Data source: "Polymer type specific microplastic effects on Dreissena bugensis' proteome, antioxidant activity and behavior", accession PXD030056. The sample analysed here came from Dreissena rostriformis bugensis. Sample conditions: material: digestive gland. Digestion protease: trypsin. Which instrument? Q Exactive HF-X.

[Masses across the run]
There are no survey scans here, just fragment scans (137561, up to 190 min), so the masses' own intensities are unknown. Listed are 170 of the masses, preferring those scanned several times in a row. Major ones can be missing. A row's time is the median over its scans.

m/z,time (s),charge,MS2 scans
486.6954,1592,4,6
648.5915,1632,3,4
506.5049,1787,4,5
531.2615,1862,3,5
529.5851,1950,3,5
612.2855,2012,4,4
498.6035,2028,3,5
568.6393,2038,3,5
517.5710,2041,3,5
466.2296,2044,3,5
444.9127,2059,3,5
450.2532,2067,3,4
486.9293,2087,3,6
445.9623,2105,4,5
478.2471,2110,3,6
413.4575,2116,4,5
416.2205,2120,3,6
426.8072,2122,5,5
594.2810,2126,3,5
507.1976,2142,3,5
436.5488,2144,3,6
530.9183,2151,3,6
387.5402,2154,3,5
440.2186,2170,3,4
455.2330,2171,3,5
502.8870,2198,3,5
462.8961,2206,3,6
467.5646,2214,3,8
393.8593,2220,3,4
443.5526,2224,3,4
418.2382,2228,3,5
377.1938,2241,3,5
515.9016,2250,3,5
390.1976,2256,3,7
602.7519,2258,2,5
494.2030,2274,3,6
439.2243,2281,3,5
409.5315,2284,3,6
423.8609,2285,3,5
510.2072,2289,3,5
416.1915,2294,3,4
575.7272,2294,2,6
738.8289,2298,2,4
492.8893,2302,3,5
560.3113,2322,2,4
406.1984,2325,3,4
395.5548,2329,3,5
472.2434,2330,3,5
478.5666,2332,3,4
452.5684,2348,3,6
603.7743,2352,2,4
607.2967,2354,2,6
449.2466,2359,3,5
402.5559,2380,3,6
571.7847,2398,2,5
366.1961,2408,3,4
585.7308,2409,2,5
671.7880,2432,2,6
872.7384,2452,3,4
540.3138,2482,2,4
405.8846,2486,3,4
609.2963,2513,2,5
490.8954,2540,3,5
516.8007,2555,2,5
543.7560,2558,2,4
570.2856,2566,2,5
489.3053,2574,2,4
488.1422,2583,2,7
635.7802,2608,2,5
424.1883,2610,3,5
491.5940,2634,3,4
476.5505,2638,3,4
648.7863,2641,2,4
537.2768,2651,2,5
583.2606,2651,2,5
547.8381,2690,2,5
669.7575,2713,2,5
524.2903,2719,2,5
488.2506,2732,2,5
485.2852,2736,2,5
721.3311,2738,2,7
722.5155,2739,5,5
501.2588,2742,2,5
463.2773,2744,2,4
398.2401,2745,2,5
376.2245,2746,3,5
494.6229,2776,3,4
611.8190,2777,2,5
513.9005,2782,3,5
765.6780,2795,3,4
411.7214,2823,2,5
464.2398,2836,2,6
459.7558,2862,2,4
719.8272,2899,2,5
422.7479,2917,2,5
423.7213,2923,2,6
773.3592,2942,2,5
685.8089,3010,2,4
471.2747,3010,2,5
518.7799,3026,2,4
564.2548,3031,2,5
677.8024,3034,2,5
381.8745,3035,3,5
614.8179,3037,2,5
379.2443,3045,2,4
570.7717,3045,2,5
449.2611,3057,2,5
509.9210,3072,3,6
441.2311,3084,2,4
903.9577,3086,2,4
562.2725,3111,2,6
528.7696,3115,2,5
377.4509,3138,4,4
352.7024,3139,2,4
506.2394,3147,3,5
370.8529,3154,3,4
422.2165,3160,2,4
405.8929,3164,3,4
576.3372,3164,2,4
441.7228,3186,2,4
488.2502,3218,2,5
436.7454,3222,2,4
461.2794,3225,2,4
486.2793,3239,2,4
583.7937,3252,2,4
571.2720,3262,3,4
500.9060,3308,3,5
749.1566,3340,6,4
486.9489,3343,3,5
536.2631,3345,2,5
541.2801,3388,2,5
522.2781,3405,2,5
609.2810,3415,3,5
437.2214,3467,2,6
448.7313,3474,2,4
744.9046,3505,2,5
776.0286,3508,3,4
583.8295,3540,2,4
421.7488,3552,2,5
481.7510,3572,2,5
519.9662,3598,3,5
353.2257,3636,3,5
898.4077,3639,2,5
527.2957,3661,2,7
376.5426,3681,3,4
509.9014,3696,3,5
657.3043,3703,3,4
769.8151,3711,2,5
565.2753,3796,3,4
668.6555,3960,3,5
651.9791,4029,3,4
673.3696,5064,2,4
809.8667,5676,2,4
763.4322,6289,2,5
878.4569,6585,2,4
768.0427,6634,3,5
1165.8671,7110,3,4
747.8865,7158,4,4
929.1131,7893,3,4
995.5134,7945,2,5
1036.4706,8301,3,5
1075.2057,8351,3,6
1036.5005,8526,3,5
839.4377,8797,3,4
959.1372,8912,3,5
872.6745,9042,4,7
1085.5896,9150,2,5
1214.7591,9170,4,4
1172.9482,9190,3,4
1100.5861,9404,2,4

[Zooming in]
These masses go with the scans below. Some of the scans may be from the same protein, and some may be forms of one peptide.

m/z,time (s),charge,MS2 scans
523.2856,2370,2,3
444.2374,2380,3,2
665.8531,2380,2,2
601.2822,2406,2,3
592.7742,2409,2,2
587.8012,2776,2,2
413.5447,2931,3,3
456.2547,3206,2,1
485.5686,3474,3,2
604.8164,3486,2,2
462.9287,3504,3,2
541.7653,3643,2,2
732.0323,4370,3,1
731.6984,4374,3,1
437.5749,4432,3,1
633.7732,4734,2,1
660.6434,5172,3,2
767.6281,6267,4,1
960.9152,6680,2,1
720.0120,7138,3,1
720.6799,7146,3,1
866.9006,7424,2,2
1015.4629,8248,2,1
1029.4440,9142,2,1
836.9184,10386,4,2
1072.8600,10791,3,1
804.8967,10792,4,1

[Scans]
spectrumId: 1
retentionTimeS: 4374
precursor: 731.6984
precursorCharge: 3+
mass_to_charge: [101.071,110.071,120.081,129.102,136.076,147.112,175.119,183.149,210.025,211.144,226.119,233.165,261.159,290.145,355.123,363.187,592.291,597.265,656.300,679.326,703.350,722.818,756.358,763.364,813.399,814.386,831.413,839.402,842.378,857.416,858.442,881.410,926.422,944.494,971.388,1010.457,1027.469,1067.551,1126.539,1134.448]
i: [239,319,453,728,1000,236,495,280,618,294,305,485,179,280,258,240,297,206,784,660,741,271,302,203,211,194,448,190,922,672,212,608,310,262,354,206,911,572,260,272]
Assignments:
147.112	y1
363.187	y3
592.291	y5
679.326	y6
842.378	y7
1027.469	y9
1126.539	y10
261.159	b2
756.358	b6
857.416	b7
1067.551	b9
129.102	y1-H2O
1010.457	y9-NH3
839.402	b7-H2O
233.165	a2
183.149	int(PL-CO)
211.144	int(PL)
101.071	imm Q
110.071	imm H
120.081	imm F
136.076	imm Y
Possible sequences: {"FITEHQTPLVGQYSTQTDK": 0.99}

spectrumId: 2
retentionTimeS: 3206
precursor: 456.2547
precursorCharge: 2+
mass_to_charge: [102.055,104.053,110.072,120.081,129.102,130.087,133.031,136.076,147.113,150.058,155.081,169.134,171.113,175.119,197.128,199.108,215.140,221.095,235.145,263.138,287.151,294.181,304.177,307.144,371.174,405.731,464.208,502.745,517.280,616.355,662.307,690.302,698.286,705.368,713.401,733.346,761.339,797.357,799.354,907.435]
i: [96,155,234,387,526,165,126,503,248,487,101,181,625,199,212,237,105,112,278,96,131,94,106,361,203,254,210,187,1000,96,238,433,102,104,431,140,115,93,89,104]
Assignments:
147.113	y1
307.144	y2
517.280	y4
616.355	y5
713.401	y6
405.731	y7++
199.108	b2
129.102	y1-H2O
130.087	y1-NH3
171.113	a2
294.181	int(PPV)
371.174	int(PLC(+57.02))
Possible sequences: {"TPPVPLC(+57.02)K": 0.99}

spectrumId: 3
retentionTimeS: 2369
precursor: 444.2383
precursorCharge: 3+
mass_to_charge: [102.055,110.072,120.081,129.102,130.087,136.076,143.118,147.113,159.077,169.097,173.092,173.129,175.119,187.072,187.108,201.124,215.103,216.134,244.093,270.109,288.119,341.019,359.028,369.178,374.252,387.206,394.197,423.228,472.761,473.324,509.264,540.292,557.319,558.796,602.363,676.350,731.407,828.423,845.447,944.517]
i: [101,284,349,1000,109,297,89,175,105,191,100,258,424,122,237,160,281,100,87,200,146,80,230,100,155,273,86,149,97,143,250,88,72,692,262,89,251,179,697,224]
Assignments:
175.119	y1
374.252	y3
473.324	y4
602.363	y5
731.407	y6
845.447	y7
423.228	y7++
944.517	y8
472.761	y8++
215.103	b2
828.423	y7-NH3
369.178	b4-H2O
187.108	a2
159.077	int(DA-CO)
173.092	int(AT)
173.129	int(TV-CO)
187.072	int(DA)
201.124	int(TV)
244.093	int(NE)
270.109	int(DAT-H2O)
288.119	int(DAT)
102.055	imm E
Possible sequences: {"VDATVNEEVAKR": 0.99}

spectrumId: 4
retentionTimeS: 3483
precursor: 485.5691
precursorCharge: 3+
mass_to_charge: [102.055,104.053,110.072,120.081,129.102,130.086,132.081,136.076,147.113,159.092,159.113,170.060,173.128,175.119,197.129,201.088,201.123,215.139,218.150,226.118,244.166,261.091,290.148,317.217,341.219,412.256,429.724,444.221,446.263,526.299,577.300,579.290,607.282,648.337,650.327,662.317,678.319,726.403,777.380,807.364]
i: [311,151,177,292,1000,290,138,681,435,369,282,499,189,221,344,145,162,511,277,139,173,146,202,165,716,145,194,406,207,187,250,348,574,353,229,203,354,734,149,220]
Assignments:
147.113	y1
218.150	y2
317.217	y3
159.113	y3++
446.263	y4
577.300	y5
648.337	y6
777.380	y7
444.221	b4
607.282	b5
678.319	b6
807.364	b7
129.102	y1-H2O
130.086	y1-NH3
201.123	y2-NH3
579.290	a5
650.327	a6
102.055	imm E
104.053	imm M
136.076	imm Y
Possible sequences: {"SREAYAEAMEVAK": 0.99}

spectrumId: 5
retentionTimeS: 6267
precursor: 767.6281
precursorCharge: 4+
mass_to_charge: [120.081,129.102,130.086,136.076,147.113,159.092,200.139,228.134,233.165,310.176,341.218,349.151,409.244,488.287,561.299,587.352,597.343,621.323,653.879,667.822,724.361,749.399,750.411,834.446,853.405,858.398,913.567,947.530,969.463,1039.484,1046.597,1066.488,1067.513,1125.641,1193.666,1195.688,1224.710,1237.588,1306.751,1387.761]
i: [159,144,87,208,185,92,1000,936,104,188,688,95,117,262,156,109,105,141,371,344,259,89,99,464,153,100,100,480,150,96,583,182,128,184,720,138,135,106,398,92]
Assignments: -
Possible sequences: unidentified

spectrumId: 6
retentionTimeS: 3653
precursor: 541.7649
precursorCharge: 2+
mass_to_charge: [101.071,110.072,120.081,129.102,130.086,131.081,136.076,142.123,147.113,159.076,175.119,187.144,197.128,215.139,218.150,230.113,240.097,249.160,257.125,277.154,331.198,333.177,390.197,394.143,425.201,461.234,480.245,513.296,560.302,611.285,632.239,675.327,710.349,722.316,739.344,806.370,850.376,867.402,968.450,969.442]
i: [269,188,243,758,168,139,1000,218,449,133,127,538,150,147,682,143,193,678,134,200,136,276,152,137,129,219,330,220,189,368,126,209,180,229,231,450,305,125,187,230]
Assignments:
147.113	y1
390.197	y3
461.234	y4
560.302	y5
675.327	y6
806.370	y7
969.442	y8
277.154	b2
129.102	y1-H2O
130.086	y1-NH3
249.160	a2
136.076	imm Y
Possible sequences: {"LYMDVANEK": 0.99}

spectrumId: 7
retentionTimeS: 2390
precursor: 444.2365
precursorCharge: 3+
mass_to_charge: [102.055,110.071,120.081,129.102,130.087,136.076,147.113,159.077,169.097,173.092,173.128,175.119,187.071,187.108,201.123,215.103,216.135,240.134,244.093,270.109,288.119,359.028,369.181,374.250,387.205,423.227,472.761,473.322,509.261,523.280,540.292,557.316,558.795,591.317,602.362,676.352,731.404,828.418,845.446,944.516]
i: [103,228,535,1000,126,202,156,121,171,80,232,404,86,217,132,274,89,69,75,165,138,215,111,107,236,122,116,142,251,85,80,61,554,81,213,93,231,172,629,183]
The same precursor as scan 3 and at about the same time. Shared peaks include that scan's y3, y4, y5, y6, y7, y7++, y8 and y8++.
Assignments:
175.119	y1
374.250	y3
473.322	y4
602.362	y5
731.404	y6
845.446	y7
423.227	y7++
944.516	y8
472.761	y8++
523.280	y9++
215.103	b2
828.418	y7-NH3
369.181	b4-H2O
187.108	a2
159.077	int(DA-CO)
173.092	int(AT)
173.128	int(TV-CO)
187.071	int(DA)
201.123	int(TV)
244.093	int(NE)
270.109	int(DAT-H2O)
288.119	int(DAT)
102.055	imm E
Possible sequences: {"VDATVNEEVAKR": 0.99}

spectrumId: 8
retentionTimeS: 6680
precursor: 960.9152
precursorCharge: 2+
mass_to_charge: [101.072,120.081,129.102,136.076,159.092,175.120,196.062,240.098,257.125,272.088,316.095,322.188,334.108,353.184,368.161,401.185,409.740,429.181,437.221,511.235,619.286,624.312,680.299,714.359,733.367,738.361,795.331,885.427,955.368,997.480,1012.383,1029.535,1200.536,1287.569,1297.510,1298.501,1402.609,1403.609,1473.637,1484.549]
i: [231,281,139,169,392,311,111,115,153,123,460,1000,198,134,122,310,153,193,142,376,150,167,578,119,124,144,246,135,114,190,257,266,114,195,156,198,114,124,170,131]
Assignments:
511.235	y4
624.312	y5
738.361	y6
885.427	y7
1200.536	y10
1287.569	y11
1402.609	y12
1473.637	y13
334.108	b3
129.102	y1-H2O
316.095	b3-H2O
429.181	b4-H2O
120.081	imm F
1403.609	y12 13C
Possible sequences: {"EM(+15.99)GLADSGEEFNIGC(+57.02)FK isolated at M+1": 0.99}

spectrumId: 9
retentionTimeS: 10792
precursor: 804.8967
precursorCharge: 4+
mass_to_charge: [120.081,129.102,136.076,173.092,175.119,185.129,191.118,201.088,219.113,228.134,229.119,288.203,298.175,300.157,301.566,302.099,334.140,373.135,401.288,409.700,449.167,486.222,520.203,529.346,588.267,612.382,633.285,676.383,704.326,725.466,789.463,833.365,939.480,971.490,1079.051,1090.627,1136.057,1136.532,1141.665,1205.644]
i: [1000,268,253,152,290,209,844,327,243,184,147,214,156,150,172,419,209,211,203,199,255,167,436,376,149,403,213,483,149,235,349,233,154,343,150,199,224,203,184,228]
Assignments:
175.119	y1
288.203	y2
401.288	y3
529.346	y4
676.383	y5
789.463	y6
1090.627	y9
1205.644	y10
971.490	y16++
1136.057	y19++
219.113	b2
334.140	b3
449.167	b4
520.203	b5
633.285	b6
704.326	b7
833.365	b8
612.382	y5-CH4SO
725.466	y6-CH4SO
1141.665	y10-CH4SO
939.480	y16-CH4SO++
191.118	a2
173.092	int(AE-CO)
185.129	int(AI)
201.088	int(AE)
228.134	int(LN)
229.119	int(LD)
300.157	int(DAI)
302.099	int(DDA)
120.081	imm F
136.076	imm Y
Possible sequences: {"AFDDAIAELDTLNEDSYKDSTLIM(+15.99)QLLR": 0.99}

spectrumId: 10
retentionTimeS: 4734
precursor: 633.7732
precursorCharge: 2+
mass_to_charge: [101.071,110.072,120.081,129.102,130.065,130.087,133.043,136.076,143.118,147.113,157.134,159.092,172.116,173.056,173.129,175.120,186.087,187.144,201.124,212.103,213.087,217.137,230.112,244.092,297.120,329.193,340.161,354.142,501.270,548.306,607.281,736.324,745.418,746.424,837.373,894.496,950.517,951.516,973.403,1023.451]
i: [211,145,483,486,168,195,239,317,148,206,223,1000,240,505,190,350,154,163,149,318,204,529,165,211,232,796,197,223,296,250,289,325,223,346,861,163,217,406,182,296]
Assignments:
175.120	y1
329.193	y3
607.281	y5
736.324	y6
837.373	y7
1023.451	y8
173.056	b2
244.092	b3
136.076	imm Y
159.092	imm W
Possible sequences: {"DGAWTEYDGPR": 0.99}

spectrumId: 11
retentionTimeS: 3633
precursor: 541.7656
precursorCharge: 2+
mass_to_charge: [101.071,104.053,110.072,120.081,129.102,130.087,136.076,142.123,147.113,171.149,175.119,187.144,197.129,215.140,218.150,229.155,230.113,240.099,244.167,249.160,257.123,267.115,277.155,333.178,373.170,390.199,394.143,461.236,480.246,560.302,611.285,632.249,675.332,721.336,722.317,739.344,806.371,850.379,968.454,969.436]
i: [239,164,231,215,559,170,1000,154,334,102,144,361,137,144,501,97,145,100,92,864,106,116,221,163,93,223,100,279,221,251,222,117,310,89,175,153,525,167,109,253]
Same precursor as scan 6 and at about the same time. Recurring here: that scan's b2, y1, y3, y4, y5, y6, y7 and y8.
Assignments:
147.113	y1
390.199	y3
461.236	y4
560.302	y5
675.332	y6
806.371	y7
969.436	y8
277.155	b2
129.102	y1-H2O
130.087	y1-NH3
373.170	y3-NH3
249.160	a2
104.053	imm M
136.076	imm Y
Possible sequences: {"LYMDVANEK": 0.99}

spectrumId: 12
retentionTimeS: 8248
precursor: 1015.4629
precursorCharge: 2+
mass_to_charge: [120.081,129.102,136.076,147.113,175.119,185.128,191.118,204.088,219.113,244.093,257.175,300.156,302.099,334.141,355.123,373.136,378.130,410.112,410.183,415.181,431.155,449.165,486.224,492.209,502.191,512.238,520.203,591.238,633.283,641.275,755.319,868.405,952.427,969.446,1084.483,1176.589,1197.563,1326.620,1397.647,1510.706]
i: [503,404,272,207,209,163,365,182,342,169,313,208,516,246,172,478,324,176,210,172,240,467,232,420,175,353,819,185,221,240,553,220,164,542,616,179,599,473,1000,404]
Relative to scan 9, the neutral mass is about 1186.65 Da lighter. The peaks in common include that scan's b2, b3, b4, b5 and b6.
Assignments:
147.113	y1
512.238	y4
641.275	y5
755.319	y6
868.405	y7
969.446	y8
1084.483	y9
1197.563	y10
1326.620	y11
1397.647	y12
1510.706	y13
219.113	b2
334.141	b3
449.165	b4
520.203	b5
633.283	b6
129.102	y1-H2O
952.427	y8-NH3
431.155	b4-H2O
502.191	b5-H2O
191.118	a2
492.209	a5
185.128	int(AI)
244.093	int(NE)
300.156	int(DAI)
302.099	int(DDA)
378.130	int(FDD)
415.181	int(DDAI)
120.081	imm F
136.076	imm Y
Possible sequences: {"AFDDAIAELDTLNEDSYK": 0.99}

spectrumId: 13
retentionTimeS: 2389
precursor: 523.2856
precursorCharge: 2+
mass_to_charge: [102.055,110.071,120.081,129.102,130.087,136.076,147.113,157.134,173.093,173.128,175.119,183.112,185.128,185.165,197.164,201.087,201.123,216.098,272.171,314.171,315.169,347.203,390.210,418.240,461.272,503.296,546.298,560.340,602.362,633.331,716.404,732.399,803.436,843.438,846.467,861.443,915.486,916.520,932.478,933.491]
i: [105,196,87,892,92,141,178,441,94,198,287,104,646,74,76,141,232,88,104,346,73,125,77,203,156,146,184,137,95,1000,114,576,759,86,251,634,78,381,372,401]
Assignments:
175.119	y1
347.203	y3
418.240	y4
546.298	y5
633.331	y6
732.399	y7
861.443	y8
932.478	y9
185.128	b2
314.171	b3
843.438	y8-H2O
157.134	a2
173.093	int(AT)
201.087	int(AE)
216.098	int(SQ)
102.055	imm E
Possible sequences: {"LAEVSQATAR": 0.99}

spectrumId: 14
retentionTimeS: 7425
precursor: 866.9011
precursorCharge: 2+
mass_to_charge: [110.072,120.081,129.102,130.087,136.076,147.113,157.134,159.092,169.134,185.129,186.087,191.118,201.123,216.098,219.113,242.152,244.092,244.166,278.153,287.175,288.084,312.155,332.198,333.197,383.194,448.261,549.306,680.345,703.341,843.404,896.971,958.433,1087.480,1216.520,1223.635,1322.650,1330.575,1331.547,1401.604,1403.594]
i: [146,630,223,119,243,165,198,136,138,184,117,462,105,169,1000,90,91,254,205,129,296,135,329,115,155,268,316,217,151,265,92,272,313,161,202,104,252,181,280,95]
Assignments:
147.113	y1
278.153	y2
448.261	y4
549.306	y5
680.345	y6
843.404	y7
958.433	y8
1087.480	y9
1216.520	y10
1330.575	y11
1401.604	y12
219.113	b2
332.198	b3
129.102	y1-H2O
130.087	y1-NH3
191.118	a2
157.134	int(AI-CO)
185.129	int(AI)
186.087	int(AN)
216.098	int(NE-CO)
244.092	int(NE)
120.081	imm F
136.076	imm Y
Possible sequences: {"FAIANEEDYMTGLMK": 0.99}

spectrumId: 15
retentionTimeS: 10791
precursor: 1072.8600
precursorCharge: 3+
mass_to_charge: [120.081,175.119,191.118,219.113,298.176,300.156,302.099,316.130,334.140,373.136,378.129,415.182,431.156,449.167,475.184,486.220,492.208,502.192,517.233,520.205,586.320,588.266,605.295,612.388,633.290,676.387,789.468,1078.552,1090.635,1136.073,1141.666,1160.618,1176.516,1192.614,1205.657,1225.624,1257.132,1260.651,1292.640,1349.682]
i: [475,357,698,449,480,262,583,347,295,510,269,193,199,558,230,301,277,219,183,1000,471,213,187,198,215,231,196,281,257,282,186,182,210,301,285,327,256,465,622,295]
Same neutral mass as scan 9, in a different charge state and at about the same time. Shared peaks include scan 9's b5, b6, y1, y5, y6, y9, y10 and y19++.
Assignments:
175.119	y1
676.387	y5
789.468	y6
1090.635	y9
1205.657	y10
1078.552	y18++
1136.073	y19++
1192.614	y20++
1257.132	y21++
1292.640	y22++
219.113	b2
334.140	b3
449.167	b4
520.205	b5
633.290	b6
612.388	y5-CH4SO
1141.666	y10-CH4SO
1260.651	y22-CH4SO++
316.130	b3-H2O
431.156	b4-H2O
502.192	b5-H2O
191.118	a2
492.208	a5
605.295	a6
300.156	int(DAI)
302.099	int(DDA)
378.129	int(FDD)
415.182	int(DDAI)
120.081	imm F
Possible sequences: {"AFDDAIAELDTLNEDSYKDSTLIM(+15.99)QLLR": 0.99}

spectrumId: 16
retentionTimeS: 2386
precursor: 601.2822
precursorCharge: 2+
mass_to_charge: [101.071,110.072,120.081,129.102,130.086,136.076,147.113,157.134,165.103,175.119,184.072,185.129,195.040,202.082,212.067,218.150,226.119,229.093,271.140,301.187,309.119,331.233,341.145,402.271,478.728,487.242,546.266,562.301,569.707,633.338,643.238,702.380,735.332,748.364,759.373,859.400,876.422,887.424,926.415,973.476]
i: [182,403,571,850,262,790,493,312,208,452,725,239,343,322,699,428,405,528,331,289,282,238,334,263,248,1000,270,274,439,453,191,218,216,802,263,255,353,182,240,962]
Assignments:
147.113	y1
218.150	y2
331.233	y3
402.271	y4
562.301	y5
633.338	y6
748.364	y7
876.422	y8
973.476	y9
487.242	y9++
229.093	b2
129.102	y1-H2O
130.086	y1-NH3
859.400	y8-NH3
478.728	y9-NH3++
212.067	b2-NH3
309.119	b3-NH3
157.134	int(AL-CO)
185.129	int(AL)
226.119	int(PQ)
341.145	int(PQD)
101.071	imm Q
Possible sequences: {"NNPQDAC(+57.02)ALAK": 0.99}

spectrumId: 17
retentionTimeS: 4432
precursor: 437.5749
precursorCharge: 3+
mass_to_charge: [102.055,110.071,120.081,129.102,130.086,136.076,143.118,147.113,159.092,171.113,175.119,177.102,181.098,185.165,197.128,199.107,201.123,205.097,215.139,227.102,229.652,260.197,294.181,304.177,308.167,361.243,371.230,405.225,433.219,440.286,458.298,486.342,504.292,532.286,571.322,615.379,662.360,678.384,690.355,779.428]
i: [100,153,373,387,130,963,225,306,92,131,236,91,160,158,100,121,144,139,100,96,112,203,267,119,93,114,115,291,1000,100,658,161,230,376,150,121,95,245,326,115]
Assignments:
147.113	y1
260.197	y2
361.243	y3
458.298	y4
229.652	y4++
678.384	y6
779.428	y7
304.177	b2
433.219	b3
532.286	b4
690.355	b6
129.102	y1-H2O
130.086	y1-NH3
440.286	y4-H2O
308.167	b5-H2O++
405.225	a3
504.292	a4
662.360	a6
171.113	int(PT-CO)
181.098	int(PT-H2O)
197.128	int(TL-H2O)
199.107	int(PT)
201.123	int(VT)
215.139	int(TL)
102.055	imm E
120.081	imm F
136.076	imm Y
Possible sequences: {"RFEVTGYPTLK": 0.99}

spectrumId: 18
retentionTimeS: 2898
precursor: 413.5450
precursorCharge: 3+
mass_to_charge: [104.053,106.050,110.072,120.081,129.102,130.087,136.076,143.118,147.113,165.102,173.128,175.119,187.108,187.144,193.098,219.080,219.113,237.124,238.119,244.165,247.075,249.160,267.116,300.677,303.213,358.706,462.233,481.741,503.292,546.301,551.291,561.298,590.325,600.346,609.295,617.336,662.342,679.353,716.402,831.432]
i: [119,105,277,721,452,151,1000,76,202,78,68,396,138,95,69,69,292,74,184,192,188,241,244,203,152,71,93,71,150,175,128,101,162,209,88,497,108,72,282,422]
Relative to scan 11, the neutral mass is about 156.10 Da heavier. Moved by the same mass: that scan's y1 to 303.213 (y2 here), y3 to 546.301 (y4 here), y4 to 617.336 (y5 here), y5 to 716.402 (y6 here), y6 to 831.432 (y7 here).
Assignments:
175.119	y1
303.213	y2
546.301	y4
617.336	y5
716.402	y6
358.706	y6++
831.432	y7
481.741	y8++
249.160	a2
219.080	int(MD-CO)
247.075	int(MD)
104.053	imm M
136.076	imm Y
Possible sequences: {"LYMDVANEKR": 0.99}

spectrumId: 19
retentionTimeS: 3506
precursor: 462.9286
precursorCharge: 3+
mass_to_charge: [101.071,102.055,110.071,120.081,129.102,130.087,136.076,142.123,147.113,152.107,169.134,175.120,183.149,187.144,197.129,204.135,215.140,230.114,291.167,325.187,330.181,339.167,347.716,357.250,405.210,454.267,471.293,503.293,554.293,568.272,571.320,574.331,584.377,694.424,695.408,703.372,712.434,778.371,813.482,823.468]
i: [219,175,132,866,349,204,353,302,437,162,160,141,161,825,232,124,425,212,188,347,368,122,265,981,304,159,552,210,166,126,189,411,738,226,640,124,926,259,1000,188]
Assignments: -
Possible sequences: unassigned

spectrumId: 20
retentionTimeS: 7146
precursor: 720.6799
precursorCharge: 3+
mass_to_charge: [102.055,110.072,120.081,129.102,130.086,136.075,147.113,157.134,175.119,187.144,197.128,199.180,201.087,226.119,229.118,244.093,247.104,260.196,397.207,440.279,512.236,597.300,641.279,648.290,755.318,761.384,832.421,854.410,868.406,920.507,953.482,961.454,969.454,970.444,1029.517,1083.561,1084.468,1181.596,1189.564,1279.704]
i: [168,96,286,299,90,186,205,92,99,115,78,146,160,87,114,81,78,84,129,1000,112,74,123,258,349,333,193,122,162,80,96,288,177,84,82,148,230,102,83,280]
Assignments:
147.113	y1
397.207	y3
512.236	y4
641.279	y5
755.318	y6
868.406	y7
969.454	y8
1084.468	y9
648.290	b6
761.384	b7
832.421	b8
961.454	b9
1189.564	b11
129.102	y1-H2O
130.086	y1-NH3
201.087	int(AE)
229.118	int(LD)
244.093	int(NE)
102.055	imm E
120.081	imm F
136.075	imm Y
Possible sequences: {"KAFDDAIAELDTLNEDSYK isolated at M+2": 0.99}

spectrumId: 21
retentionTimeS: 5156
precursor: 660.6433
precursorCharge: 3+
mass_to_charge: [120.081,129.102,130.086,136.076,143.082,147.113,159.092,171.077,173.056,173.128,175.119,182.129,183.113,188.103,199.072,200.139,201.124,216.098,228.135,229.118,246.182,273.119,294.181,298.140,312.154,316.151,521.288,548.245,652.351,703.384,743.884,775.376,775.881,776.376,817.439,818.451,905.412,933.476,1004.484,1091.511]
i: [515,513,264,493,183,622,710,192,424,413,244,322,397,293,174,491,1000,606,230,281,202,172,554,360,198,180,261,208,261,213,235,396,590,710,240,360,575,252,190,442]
Assignments:
147.113	y1
246.182	y2
521.288	y10++
775.376	y14++
173.056	b2
129.102	y1-H2O
130.086	y1-NH3
216.098	a3
136.076	imm Y
159.092	imm W
775.881	y14++ 13C
776.376	y14++ 13C2
Possible sequences: {"DGAWTEYDGPREADGIVK isolated at M+1": 0.90}

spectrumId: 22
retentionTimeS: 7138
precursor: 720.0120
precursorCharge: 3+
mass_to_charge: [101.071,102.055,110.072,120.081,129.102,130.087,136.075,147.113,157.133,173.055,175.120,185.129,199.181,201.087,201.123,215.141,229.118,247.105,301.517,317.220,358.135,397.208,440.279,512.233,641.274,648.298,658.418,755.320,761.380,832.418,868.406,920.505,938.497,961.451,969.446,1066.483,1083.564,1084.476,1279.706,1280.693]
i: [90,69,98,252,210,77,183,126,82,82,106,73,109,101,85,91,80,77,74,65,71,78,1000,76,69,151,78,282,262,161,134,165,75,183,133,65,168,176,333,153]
Relative to scan 12, the neutral mass is about 128.10 Da heavier. The peaks in common include scan 12's y1, y4, y5, y6, y7, y8 and y9. Moved by the same mass: scan 12's b5 to 648.298 (b6 here), b6 to 761.380 (b7 here).
Assignments:
147.113	y1
397.208	y3
512.233	y4
641.274	y5
755.320	y6
868.406	y7
969.446	y8
1084.476	y9
648.298	b6
761.380	b7
832.418	b8
961.451	b9
129.102	y1-H2O
130.087	y1-NH3
157.133	int(AI-CO)
185.129	int(AI)
201.087	int(AE)
201.123	int(LD-CO)
215.141	int(TL)
229.118	int(LD)
102.055	imm E
120.081	imm F
136.075	imm Y
Possible sequences: {"KAFDDAIAELDTLNEDSYK": 0.99}

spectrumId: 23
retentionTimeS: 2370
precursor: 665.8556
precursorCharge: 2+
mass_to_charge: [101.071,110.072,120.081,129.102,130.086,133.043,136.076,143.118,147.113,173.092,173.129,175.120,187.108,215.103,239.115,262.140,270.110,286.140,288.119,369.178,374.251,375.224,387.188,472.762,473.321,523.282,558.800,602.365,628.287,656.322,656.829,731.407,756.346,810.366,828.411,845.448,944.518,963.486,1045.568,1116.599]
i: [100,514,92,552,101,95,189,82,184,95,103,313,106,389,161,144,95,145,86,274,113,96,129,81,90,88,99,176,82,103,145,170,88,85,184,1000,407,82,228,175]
The same neutral mass as scan 3, in a different charge state and at about the same time. Shared peaks include scan 3's y1, y3, y4, y5, y6, y7, y8 and y8++.
Assignments:
175.120	y1
374.251	y3
473.321	y4
602.365	y5
731.407	y6
845.448	y7
944.518	y8
472.762	y8++
1045.568	y9
523.282	y9++
1116.599	y10
558.800	y10++
215.103	b2
286.140	b3
387.188	b4
828.411	y7-NH3
369.178	b4-H2O
187.108	a2
173.092	int(AT)
270.110	int(DAT-H2O)
288.119	int(DAT)
Possible sequences: {"VDATVNEEVAKR": 0.90}
Likely interfering peptide: HTQNFQAQLDK [z=2] - y1 147.113, b2 239.115, y2 262.140, y3 375.224, b5 628.287, b6 756.346, y8 963.486

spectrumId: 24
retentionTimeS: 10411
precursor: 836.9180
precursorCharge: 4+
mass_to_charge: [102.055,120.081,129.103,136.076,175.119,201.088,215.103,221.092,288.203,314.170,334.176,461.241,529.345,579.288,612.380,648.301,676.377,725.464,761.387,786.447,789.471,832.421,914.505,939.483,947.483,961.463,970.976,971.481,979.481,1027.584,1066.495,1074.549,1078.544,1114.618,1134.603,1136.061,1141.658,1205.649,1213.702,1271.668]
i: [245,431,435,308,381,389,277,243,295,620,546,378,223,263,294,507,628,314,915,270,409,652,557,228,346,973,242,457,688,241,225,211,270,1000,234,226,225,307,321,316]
Relative to scan 15, this peptide measures about 128.08 Da heavier. The peaks in common include that scan's y1, y5, y6, y10, y18++ and y19++. Moved by the same mass: that scan's b5 to 648.301 (b6 here), b6 to 761.387 (b7 here).
Assignments:
175.119	y1
288.203	y2
529.345	y4
676.377	y5
789.471	y6
1205.649	y10
971.481	y16++
1078.544	y18++
1136.061	y19++
648.301	b6
761.387	b7
832.421	b8
961.463	b9
1074.549	b10
612.380	y5-CH4SO
725.464	y6-CH4SO
1141.658	y10-CH4SO
939.483	y16-CH4SO++
201.088	int(AE)
314.170	int(IAE)
102.055	imm E
120.081	imm F
136.076	imm Y
Possible sequences: {"KAFDDAIAELDTLNEDSYKDSTLIM(+15.99)QLLR": 0.90}

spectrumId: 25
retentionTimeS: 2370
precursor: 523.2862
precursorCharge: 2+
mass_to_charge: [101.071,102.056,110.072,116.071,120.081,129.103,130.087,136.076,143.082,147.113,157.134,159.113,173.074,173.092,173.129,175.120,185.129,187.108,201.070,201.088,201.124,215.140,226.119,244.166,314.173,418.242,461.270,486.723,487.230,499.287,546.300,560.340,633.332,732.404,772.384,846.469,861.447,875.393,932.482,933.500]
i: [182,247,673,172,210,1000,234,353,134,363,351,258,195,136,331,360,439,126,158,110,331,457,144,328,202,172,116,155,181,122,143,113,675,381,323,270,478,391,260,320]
The same precursor as scan 13 and at about the same time. The peaks in common include scan 13's b3, y1, y4, y5, y6, y7, y8 and y9.
Assignments:
175.120	y1
418.242	y4
546.300	y5
633.332	y6
732.404	y7
861.447	y8
932.482	y9
185.129	b2
314.173	b3
157.134	a2
101.071	imm Q
102.056	imm E
Possible sequences: {"LAEVSQATAR": 0.99}

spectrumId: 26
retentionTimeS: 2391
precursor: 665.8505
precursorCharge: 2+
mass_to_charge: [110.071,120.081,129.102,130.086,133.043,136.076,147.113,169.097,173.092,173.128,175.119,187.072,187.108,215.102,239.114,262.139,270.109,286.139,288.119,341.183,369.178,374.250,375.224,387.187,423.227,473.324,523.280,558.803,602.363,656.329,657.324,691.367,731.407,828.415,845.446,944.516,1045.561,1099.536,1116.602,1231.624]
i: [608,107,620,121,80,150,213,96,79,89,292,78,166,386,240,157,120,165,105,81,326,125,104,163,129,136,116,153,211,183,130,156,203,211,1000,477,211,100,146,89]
Same neutral mass as scan 7, at another charge and at about the same time. The peaks in common include that scan's y3, y4, y5, y6, y7, y7++, y8 and y9++.
Assignments:
175.119	y1
374.250	y3
473.324	y4
602.363	y5
731.407	y6
845.446	y7
423.227	y7++
944.516	y8
1045.561	y9
523.280	y9++
1116.602	y10
558.803	y10++
1231.624	y11
215.102	b2
286.139	b3
387.187	b4
828.415	y7-NH3
369.178	b4-H2O
187.108	a2
173.092	int(AT)
187.072	int(DA)
270.109	int(DAT-H2O)
288.119	int(DAT)
Possible sequences: {"VDATVNEEVAKR": 0.99}

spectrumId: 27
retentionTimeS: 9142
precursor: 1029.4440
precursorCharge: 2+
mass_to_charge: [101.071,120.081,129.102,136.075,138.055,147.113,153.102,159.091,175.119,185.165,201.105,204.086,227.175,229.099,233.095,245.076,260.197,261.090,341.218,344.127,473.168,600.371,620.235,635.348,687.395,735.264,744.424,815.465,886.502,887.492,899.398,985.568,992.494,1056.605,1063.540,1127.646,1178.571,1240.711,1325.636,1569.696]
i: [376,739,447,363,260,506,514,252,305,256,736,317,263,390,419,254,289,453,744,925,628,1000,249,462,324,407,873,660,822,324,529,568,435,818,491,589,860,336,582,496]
Assignments:
147.113	y1
260.197	y2
635.348	y5
992.494	y8
1063.540	y9
1178.571	y10
1325.636	y11
1569.696	y13
899.398	y15++
261.090	b2
129.102	y1-H2O
233.095	a2
344.127	int(PMD)
473.168	int(EPMD)
620.235	int(PMDEF)
735.264	int(PMDEFD)
120.081	imm F
Possible sequences: {"MEPMDEFDADEINNFLK": 0.99}

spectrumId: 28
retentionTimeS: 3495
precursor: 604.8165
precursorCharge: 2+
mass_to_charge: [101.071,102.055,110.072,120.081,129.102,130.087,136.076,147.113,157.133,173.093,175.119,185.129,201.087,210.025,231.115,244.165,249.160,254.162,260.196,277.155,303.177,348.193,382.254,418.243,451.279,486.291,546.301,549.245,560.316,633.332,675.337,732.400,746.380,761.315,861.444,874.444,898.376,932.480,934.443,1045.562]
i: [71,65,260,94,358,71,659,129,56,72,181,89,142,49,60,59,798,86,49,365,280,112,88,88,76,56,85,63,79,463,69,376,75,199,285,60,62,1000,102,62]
Compared with scan 25, the neutral mass is about 163.06 Da heavier. The peaks in common include that scan's y1, y4, y5, y6, y7, y8 and y9. Shifted by that mass: that scan's b2 to 348.193 (b3 here).
Assignments:
175.119	y1
418.243	y4
546.301	y5
633.332	y6
732.400	y7
861.444	y8
932.480	y9
1045.562	y10
277.155	b2
348.193	b3
249.160	a2
157.133	int(LA-CO)
173.093	int(AT)
185.129	int(LA)
201.087	int(AE)
101.071	imm Q
102.055	imm E
136.076	imm Y
Possible sequences: {"YLAEVSQATAR": 0.99}

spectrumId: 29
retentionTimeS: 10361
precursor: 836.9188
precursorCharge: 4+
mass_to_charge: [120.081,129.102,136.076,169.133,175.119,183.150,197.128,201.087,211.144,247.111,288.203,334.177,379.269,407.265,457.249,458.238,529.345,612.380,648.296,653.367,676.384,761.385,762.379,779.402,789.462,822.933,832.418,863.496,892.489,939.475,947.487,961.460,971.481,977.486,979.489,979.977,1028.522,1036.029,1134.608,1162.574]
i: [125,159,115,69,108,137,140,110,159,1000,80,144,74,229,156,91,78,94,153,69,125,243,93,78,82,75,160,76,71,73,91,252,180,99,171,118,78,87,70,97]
Same precursor as scan 24. Recurring here: that scan's b8, b9, y1, y2, y4, y5, y6 and y16++.
Assignments:
175.119	y1
288.203	y2
529.345	y4
676.384	y5
789.462	y6
971.481	y16++
648.296	b6
761.385	b7
832.418	b8
961.460	b9
612.380	y5-CH4SO
120.081	imm F
136.076	imm Y
Possible sequences: {"KAFDDAIAELDTLNEDSYKDSTLIM(+15.99)QLLR": 0.90}

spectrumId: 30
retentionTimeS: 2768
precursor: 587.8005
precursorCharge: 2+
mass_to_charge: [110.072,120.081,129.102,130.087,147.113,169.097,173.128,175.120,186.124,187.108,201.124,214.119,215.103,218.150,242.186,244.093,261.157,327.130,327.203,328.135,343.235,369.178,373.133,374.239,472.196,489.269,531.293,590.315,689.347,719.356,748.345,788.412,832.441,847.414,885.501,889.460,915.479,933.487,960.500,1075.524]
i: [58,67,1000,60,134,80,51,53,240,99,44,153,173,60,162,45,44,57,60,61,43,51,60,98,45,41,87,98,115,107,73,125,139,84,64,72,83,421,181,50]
Relative to scan 26, the neutral mass is about 156.10 Da lighter. The peaks in common include that scan's b2. Shifted by that mass: scan 26's y3 to 218.150 (y2 here), y7 to 689.347 (y6 here), y8 to 788.412 (y7 here), y9 to 889.460 (y8 here), y10 to 960.500 (y9 here).
Assignments:
147.113	y1
218.150	y2
689.347	y6
788.412	y7
889.460	y8
960.500	y9
1075.524	y10
215.103	b2
129.102	y1-H2O
130.087	y1-NH3
201.124	y2-NH3
369.178	b4-H2O
187.108	a2
373.133	int(NEE)
Possible sequences: {"VDATVNEEVAK": 0.99}

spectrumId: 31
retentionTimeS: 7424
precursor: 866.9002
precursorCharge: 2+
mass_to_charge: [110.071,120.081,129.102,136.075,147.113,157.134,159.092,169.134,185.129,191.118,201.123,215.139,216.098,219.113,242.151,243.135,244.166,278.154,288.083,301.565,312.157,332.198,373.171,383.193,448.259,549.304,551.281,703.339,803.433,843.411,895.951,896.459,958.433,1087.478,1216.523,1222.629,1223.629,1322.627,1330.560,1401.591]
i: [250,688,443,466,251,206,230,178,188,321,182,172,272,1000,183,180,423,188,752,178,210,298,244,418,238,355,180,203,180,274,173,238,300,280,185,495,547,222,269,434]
The same precursor as scan 14 and at about the same time. The peaks in common include scan 14's y4, y5, y7, y8, y9, y10, y11 and y12.
Assignments:
147.113	y1
278.154	y2
448.259	y4
549.304	y5
843.411	y7
958.433	y8
1087.478	y9
1216.523	y10
1330.560	y11
1401.591	y12
219.113	b2
332.198	b3
129.102	y1-H2O
191.118	a2
157.134	int(AI-CO)
185.129	int(AI)
120.081	imm F
136.075	imm Y
Possible sequences: {"FAIANEEDYMTGLMK": 0.99}

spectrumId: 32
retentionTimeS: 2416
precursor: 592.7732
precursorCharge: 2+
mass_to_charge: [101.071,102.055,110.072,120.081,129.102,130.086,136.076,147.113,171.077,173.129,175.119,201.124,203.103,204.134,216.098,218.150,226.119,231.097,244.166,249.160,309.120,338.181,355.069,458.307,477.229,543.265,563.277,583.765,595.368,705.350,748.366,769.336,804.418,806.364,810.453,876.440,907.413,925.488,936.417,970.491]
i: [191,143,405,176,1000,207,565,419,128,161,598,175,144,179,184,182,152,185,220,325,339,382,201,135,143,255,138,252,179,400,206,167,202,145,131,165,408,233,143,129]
Assignments:
147.113	y1
218.150	y2
748.366	y7
309.120	b3
129.102	y1-H2O
130.086	y1-NH3
201.124	y2-NH3
583.765	precursor-H2O++
101.071	imm Q
Possible sequences: {"N(-17.03)NPQDAC(+57.02)ALAK": 0.20, "NN(-17.03)PQDAC(+57.02)ALAK": 0.20}
Localization is not certain.

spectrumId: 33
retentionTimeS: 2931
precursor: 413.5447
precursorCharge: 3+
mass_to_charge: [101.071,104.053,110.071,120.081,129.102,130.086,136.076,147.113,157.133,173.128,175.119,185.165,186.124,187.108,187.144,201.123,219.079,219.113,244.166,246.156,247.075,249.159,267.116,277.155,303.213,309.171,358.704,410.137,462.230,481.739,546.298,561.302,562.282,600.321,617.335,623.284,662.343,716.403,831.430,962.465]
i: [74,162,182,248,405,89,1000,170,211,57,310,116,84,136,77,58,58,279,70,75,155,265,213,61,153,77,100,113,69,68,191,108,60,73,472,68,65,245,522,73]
Same precursor as scan 18. Shared peaks include scan 18's y1, y2, y4, y5, y6, y6++, y7 and y8++.
Assignments:
175.119	y1
303.213	y2
546.298	y4
617.335	y5
309.171	y5++
716.403	y6
358.704	y6++
831.430	y7
962.465	y8
481.739	y8++
277.155	b2
249.159	a2
219.079	int(MD-CO)
247.075	int(MD)
410.137	int(YMD)
104.053	imm M
136.076	imm Y
Possible sequences: {"LYMDVANEKR": 0.99}

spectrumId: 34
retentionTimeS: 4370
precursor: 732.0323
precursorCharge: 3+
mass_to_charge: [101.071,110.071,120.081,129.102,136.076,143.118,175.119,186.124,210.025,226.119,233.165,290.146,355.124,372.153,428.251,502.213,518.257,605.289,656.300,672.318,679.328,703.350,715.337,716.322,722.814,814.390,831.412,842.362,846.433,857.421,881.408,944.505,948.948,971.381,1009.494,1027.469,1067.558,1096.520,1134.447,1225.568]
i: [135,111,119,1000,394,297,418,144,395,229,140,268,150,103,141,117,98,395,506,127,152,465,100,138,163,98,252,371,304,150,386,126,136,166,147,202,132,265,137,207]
Assignments:
679.328	y6
1027.469	y9
857.421	b7
1067.558	b9
129.102	y1-H2O
233.165	a2
101.071	imm Q
110.071	imm H
120.081	imm F
136.076	imm Y
Possible sequences: {"FITEHQTPLVGQYSTQTDK isolated at M+1": 0.60}

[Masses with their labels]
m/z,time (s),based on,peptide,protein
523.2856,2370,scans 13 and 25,LAEVSQATAR,14-3-3 domain-containing protein (A0A9D4I938)
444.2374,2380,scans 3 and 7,VDATVNEEVAKR,Protein disulfide-isomerase (A0A9D4J4R7)
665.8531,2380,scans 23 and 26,VDATVNEEVAKR,Protein disulfide-isomerase (A0A9D4J4R7)
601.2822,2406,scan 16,NNPQDAC(+57.02)ALAK,14-3-3 domain-containing protein (A0A9D4I938)
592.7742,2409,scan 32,N(-17.03)NPQDAC(+57.02)ALAK (only a guess),"14-3-3 domain-containing protein (A0A9D4I938), if the peptide is right"
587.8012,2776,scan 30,VDATVNEEVAK,Protein disulfide-isomerase (A0A9D4J4R7)
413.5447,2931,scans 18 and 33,LYMDVANEKR,Protein disulfide-isomerase (A0A9D4J4R7)
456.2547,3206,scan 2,TPPVPLC(+57.02)K,Protein disulfide-isomerase (A0A9D4J4R7)
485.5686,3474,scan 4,SREAYAEAMEVAK,14-3-3 domain-containing protein (A0A9D4I938)
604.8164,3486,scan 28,YLAEVSQATAR,14-3-3 domain-containing protein (A0A9D4I938)
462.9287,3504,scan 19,unknown,-
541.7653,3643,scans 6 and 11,LYMDVANEK,Protein disulfide-isomerase (A0A9D4J4R7)
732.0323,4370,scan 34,FITEHQTPLVGQYSTQTDK isolated at M+1 (uncertain),"Protein disulfide-isomerase (A0A9D4J4R7), if the peptide is right"
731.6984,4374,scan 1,FITEHQTPLVGQYSTQTDK,Protein disulfide-isomerase (A0A9D4J4R7)
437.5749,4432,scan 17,RFEVTGYPTLK,Protein disulfide-isomerase (A0A9D4J4R7)
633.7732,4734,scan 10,DGAWTEYDGPR,Protein disulfide-isomerase (A0A9D4J4R7)
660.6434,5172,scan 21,DGAWTEYDGPREADGIVK isolated at M+1,Protein disulfide-isomerase (A0A9D4J4R7)
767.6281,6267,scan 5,unknown,-
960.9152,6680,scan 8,EM(+15.99)GLADSGEEFNIGC(+57.02)FK isolated at M+1,Protein disulfide-isomerase (A0A9D4J4R7)
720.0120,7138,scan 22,KAFDDAIAELDTLNEDSYK,14-3-3 domain-containing protein (A0A9D4I938)
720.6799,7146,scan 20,KAFDDAIAELDTLNEDSYK isolated at M+2,14-3-3 domain-containing protein (A0A9D4I938)
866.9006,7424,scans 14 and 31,FAIANEEDYMTGLMK,Protein disulfide-isomerase (A0A9D4J4R7)
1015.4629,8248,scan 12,AFDDAIAELDTLNEDSYK,14-3-3 domain-containing protein (A0A9D4I938)
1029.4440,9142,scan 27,MEPMDEFDADEINNFLK,Protein disulfide-isomerase (A0A9D4J4R7)
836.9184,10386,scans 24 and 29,KAFDDAIAELDTLNEDSYKDSTLIM(+15.99)QLLR,14-3-3 domain-containing protein (A0A9D4I938)
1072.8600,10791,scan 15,AFDDAIAELDTLNEDSYKDSTLIM(+15.99)QLLR,14-3-3 domain-containing protein (A0A9D4I938)
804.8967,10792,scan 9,AFDDAIAELDTLNEDSYKDSTLIM(+15.99)QLLR,14-3-3 domain-containing protein (A0A9D4I938)

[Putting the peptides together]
- Scans 1, 2, 3, 6, 7, 8, 10, 11, 14, 17, 18, 21, 23, 26, 27, 30, 31 and 33: 12 peptides of Protein disulfide-isomerase (DPMN_149511, A0A9D4J4R7, Dreissena polymorpha). These scans cover residues 115-144, 148-165, 324-333, 389-407, 453-484 and 491-507 of its 649 residues. Scan 34 may belong here too.
- Scans 4, 9, 12, 13, 15, 16, 20, 22, 24, 25, 28 and 29: 8 peptides of 14-3-3 domain-containing protein (DPMN_187485, A0A9D4I938, Dreissena polymorpha). These scans cover residues 138-148, 155-167 and 192-231 of its 251 residues. Scan 32 may belong here too.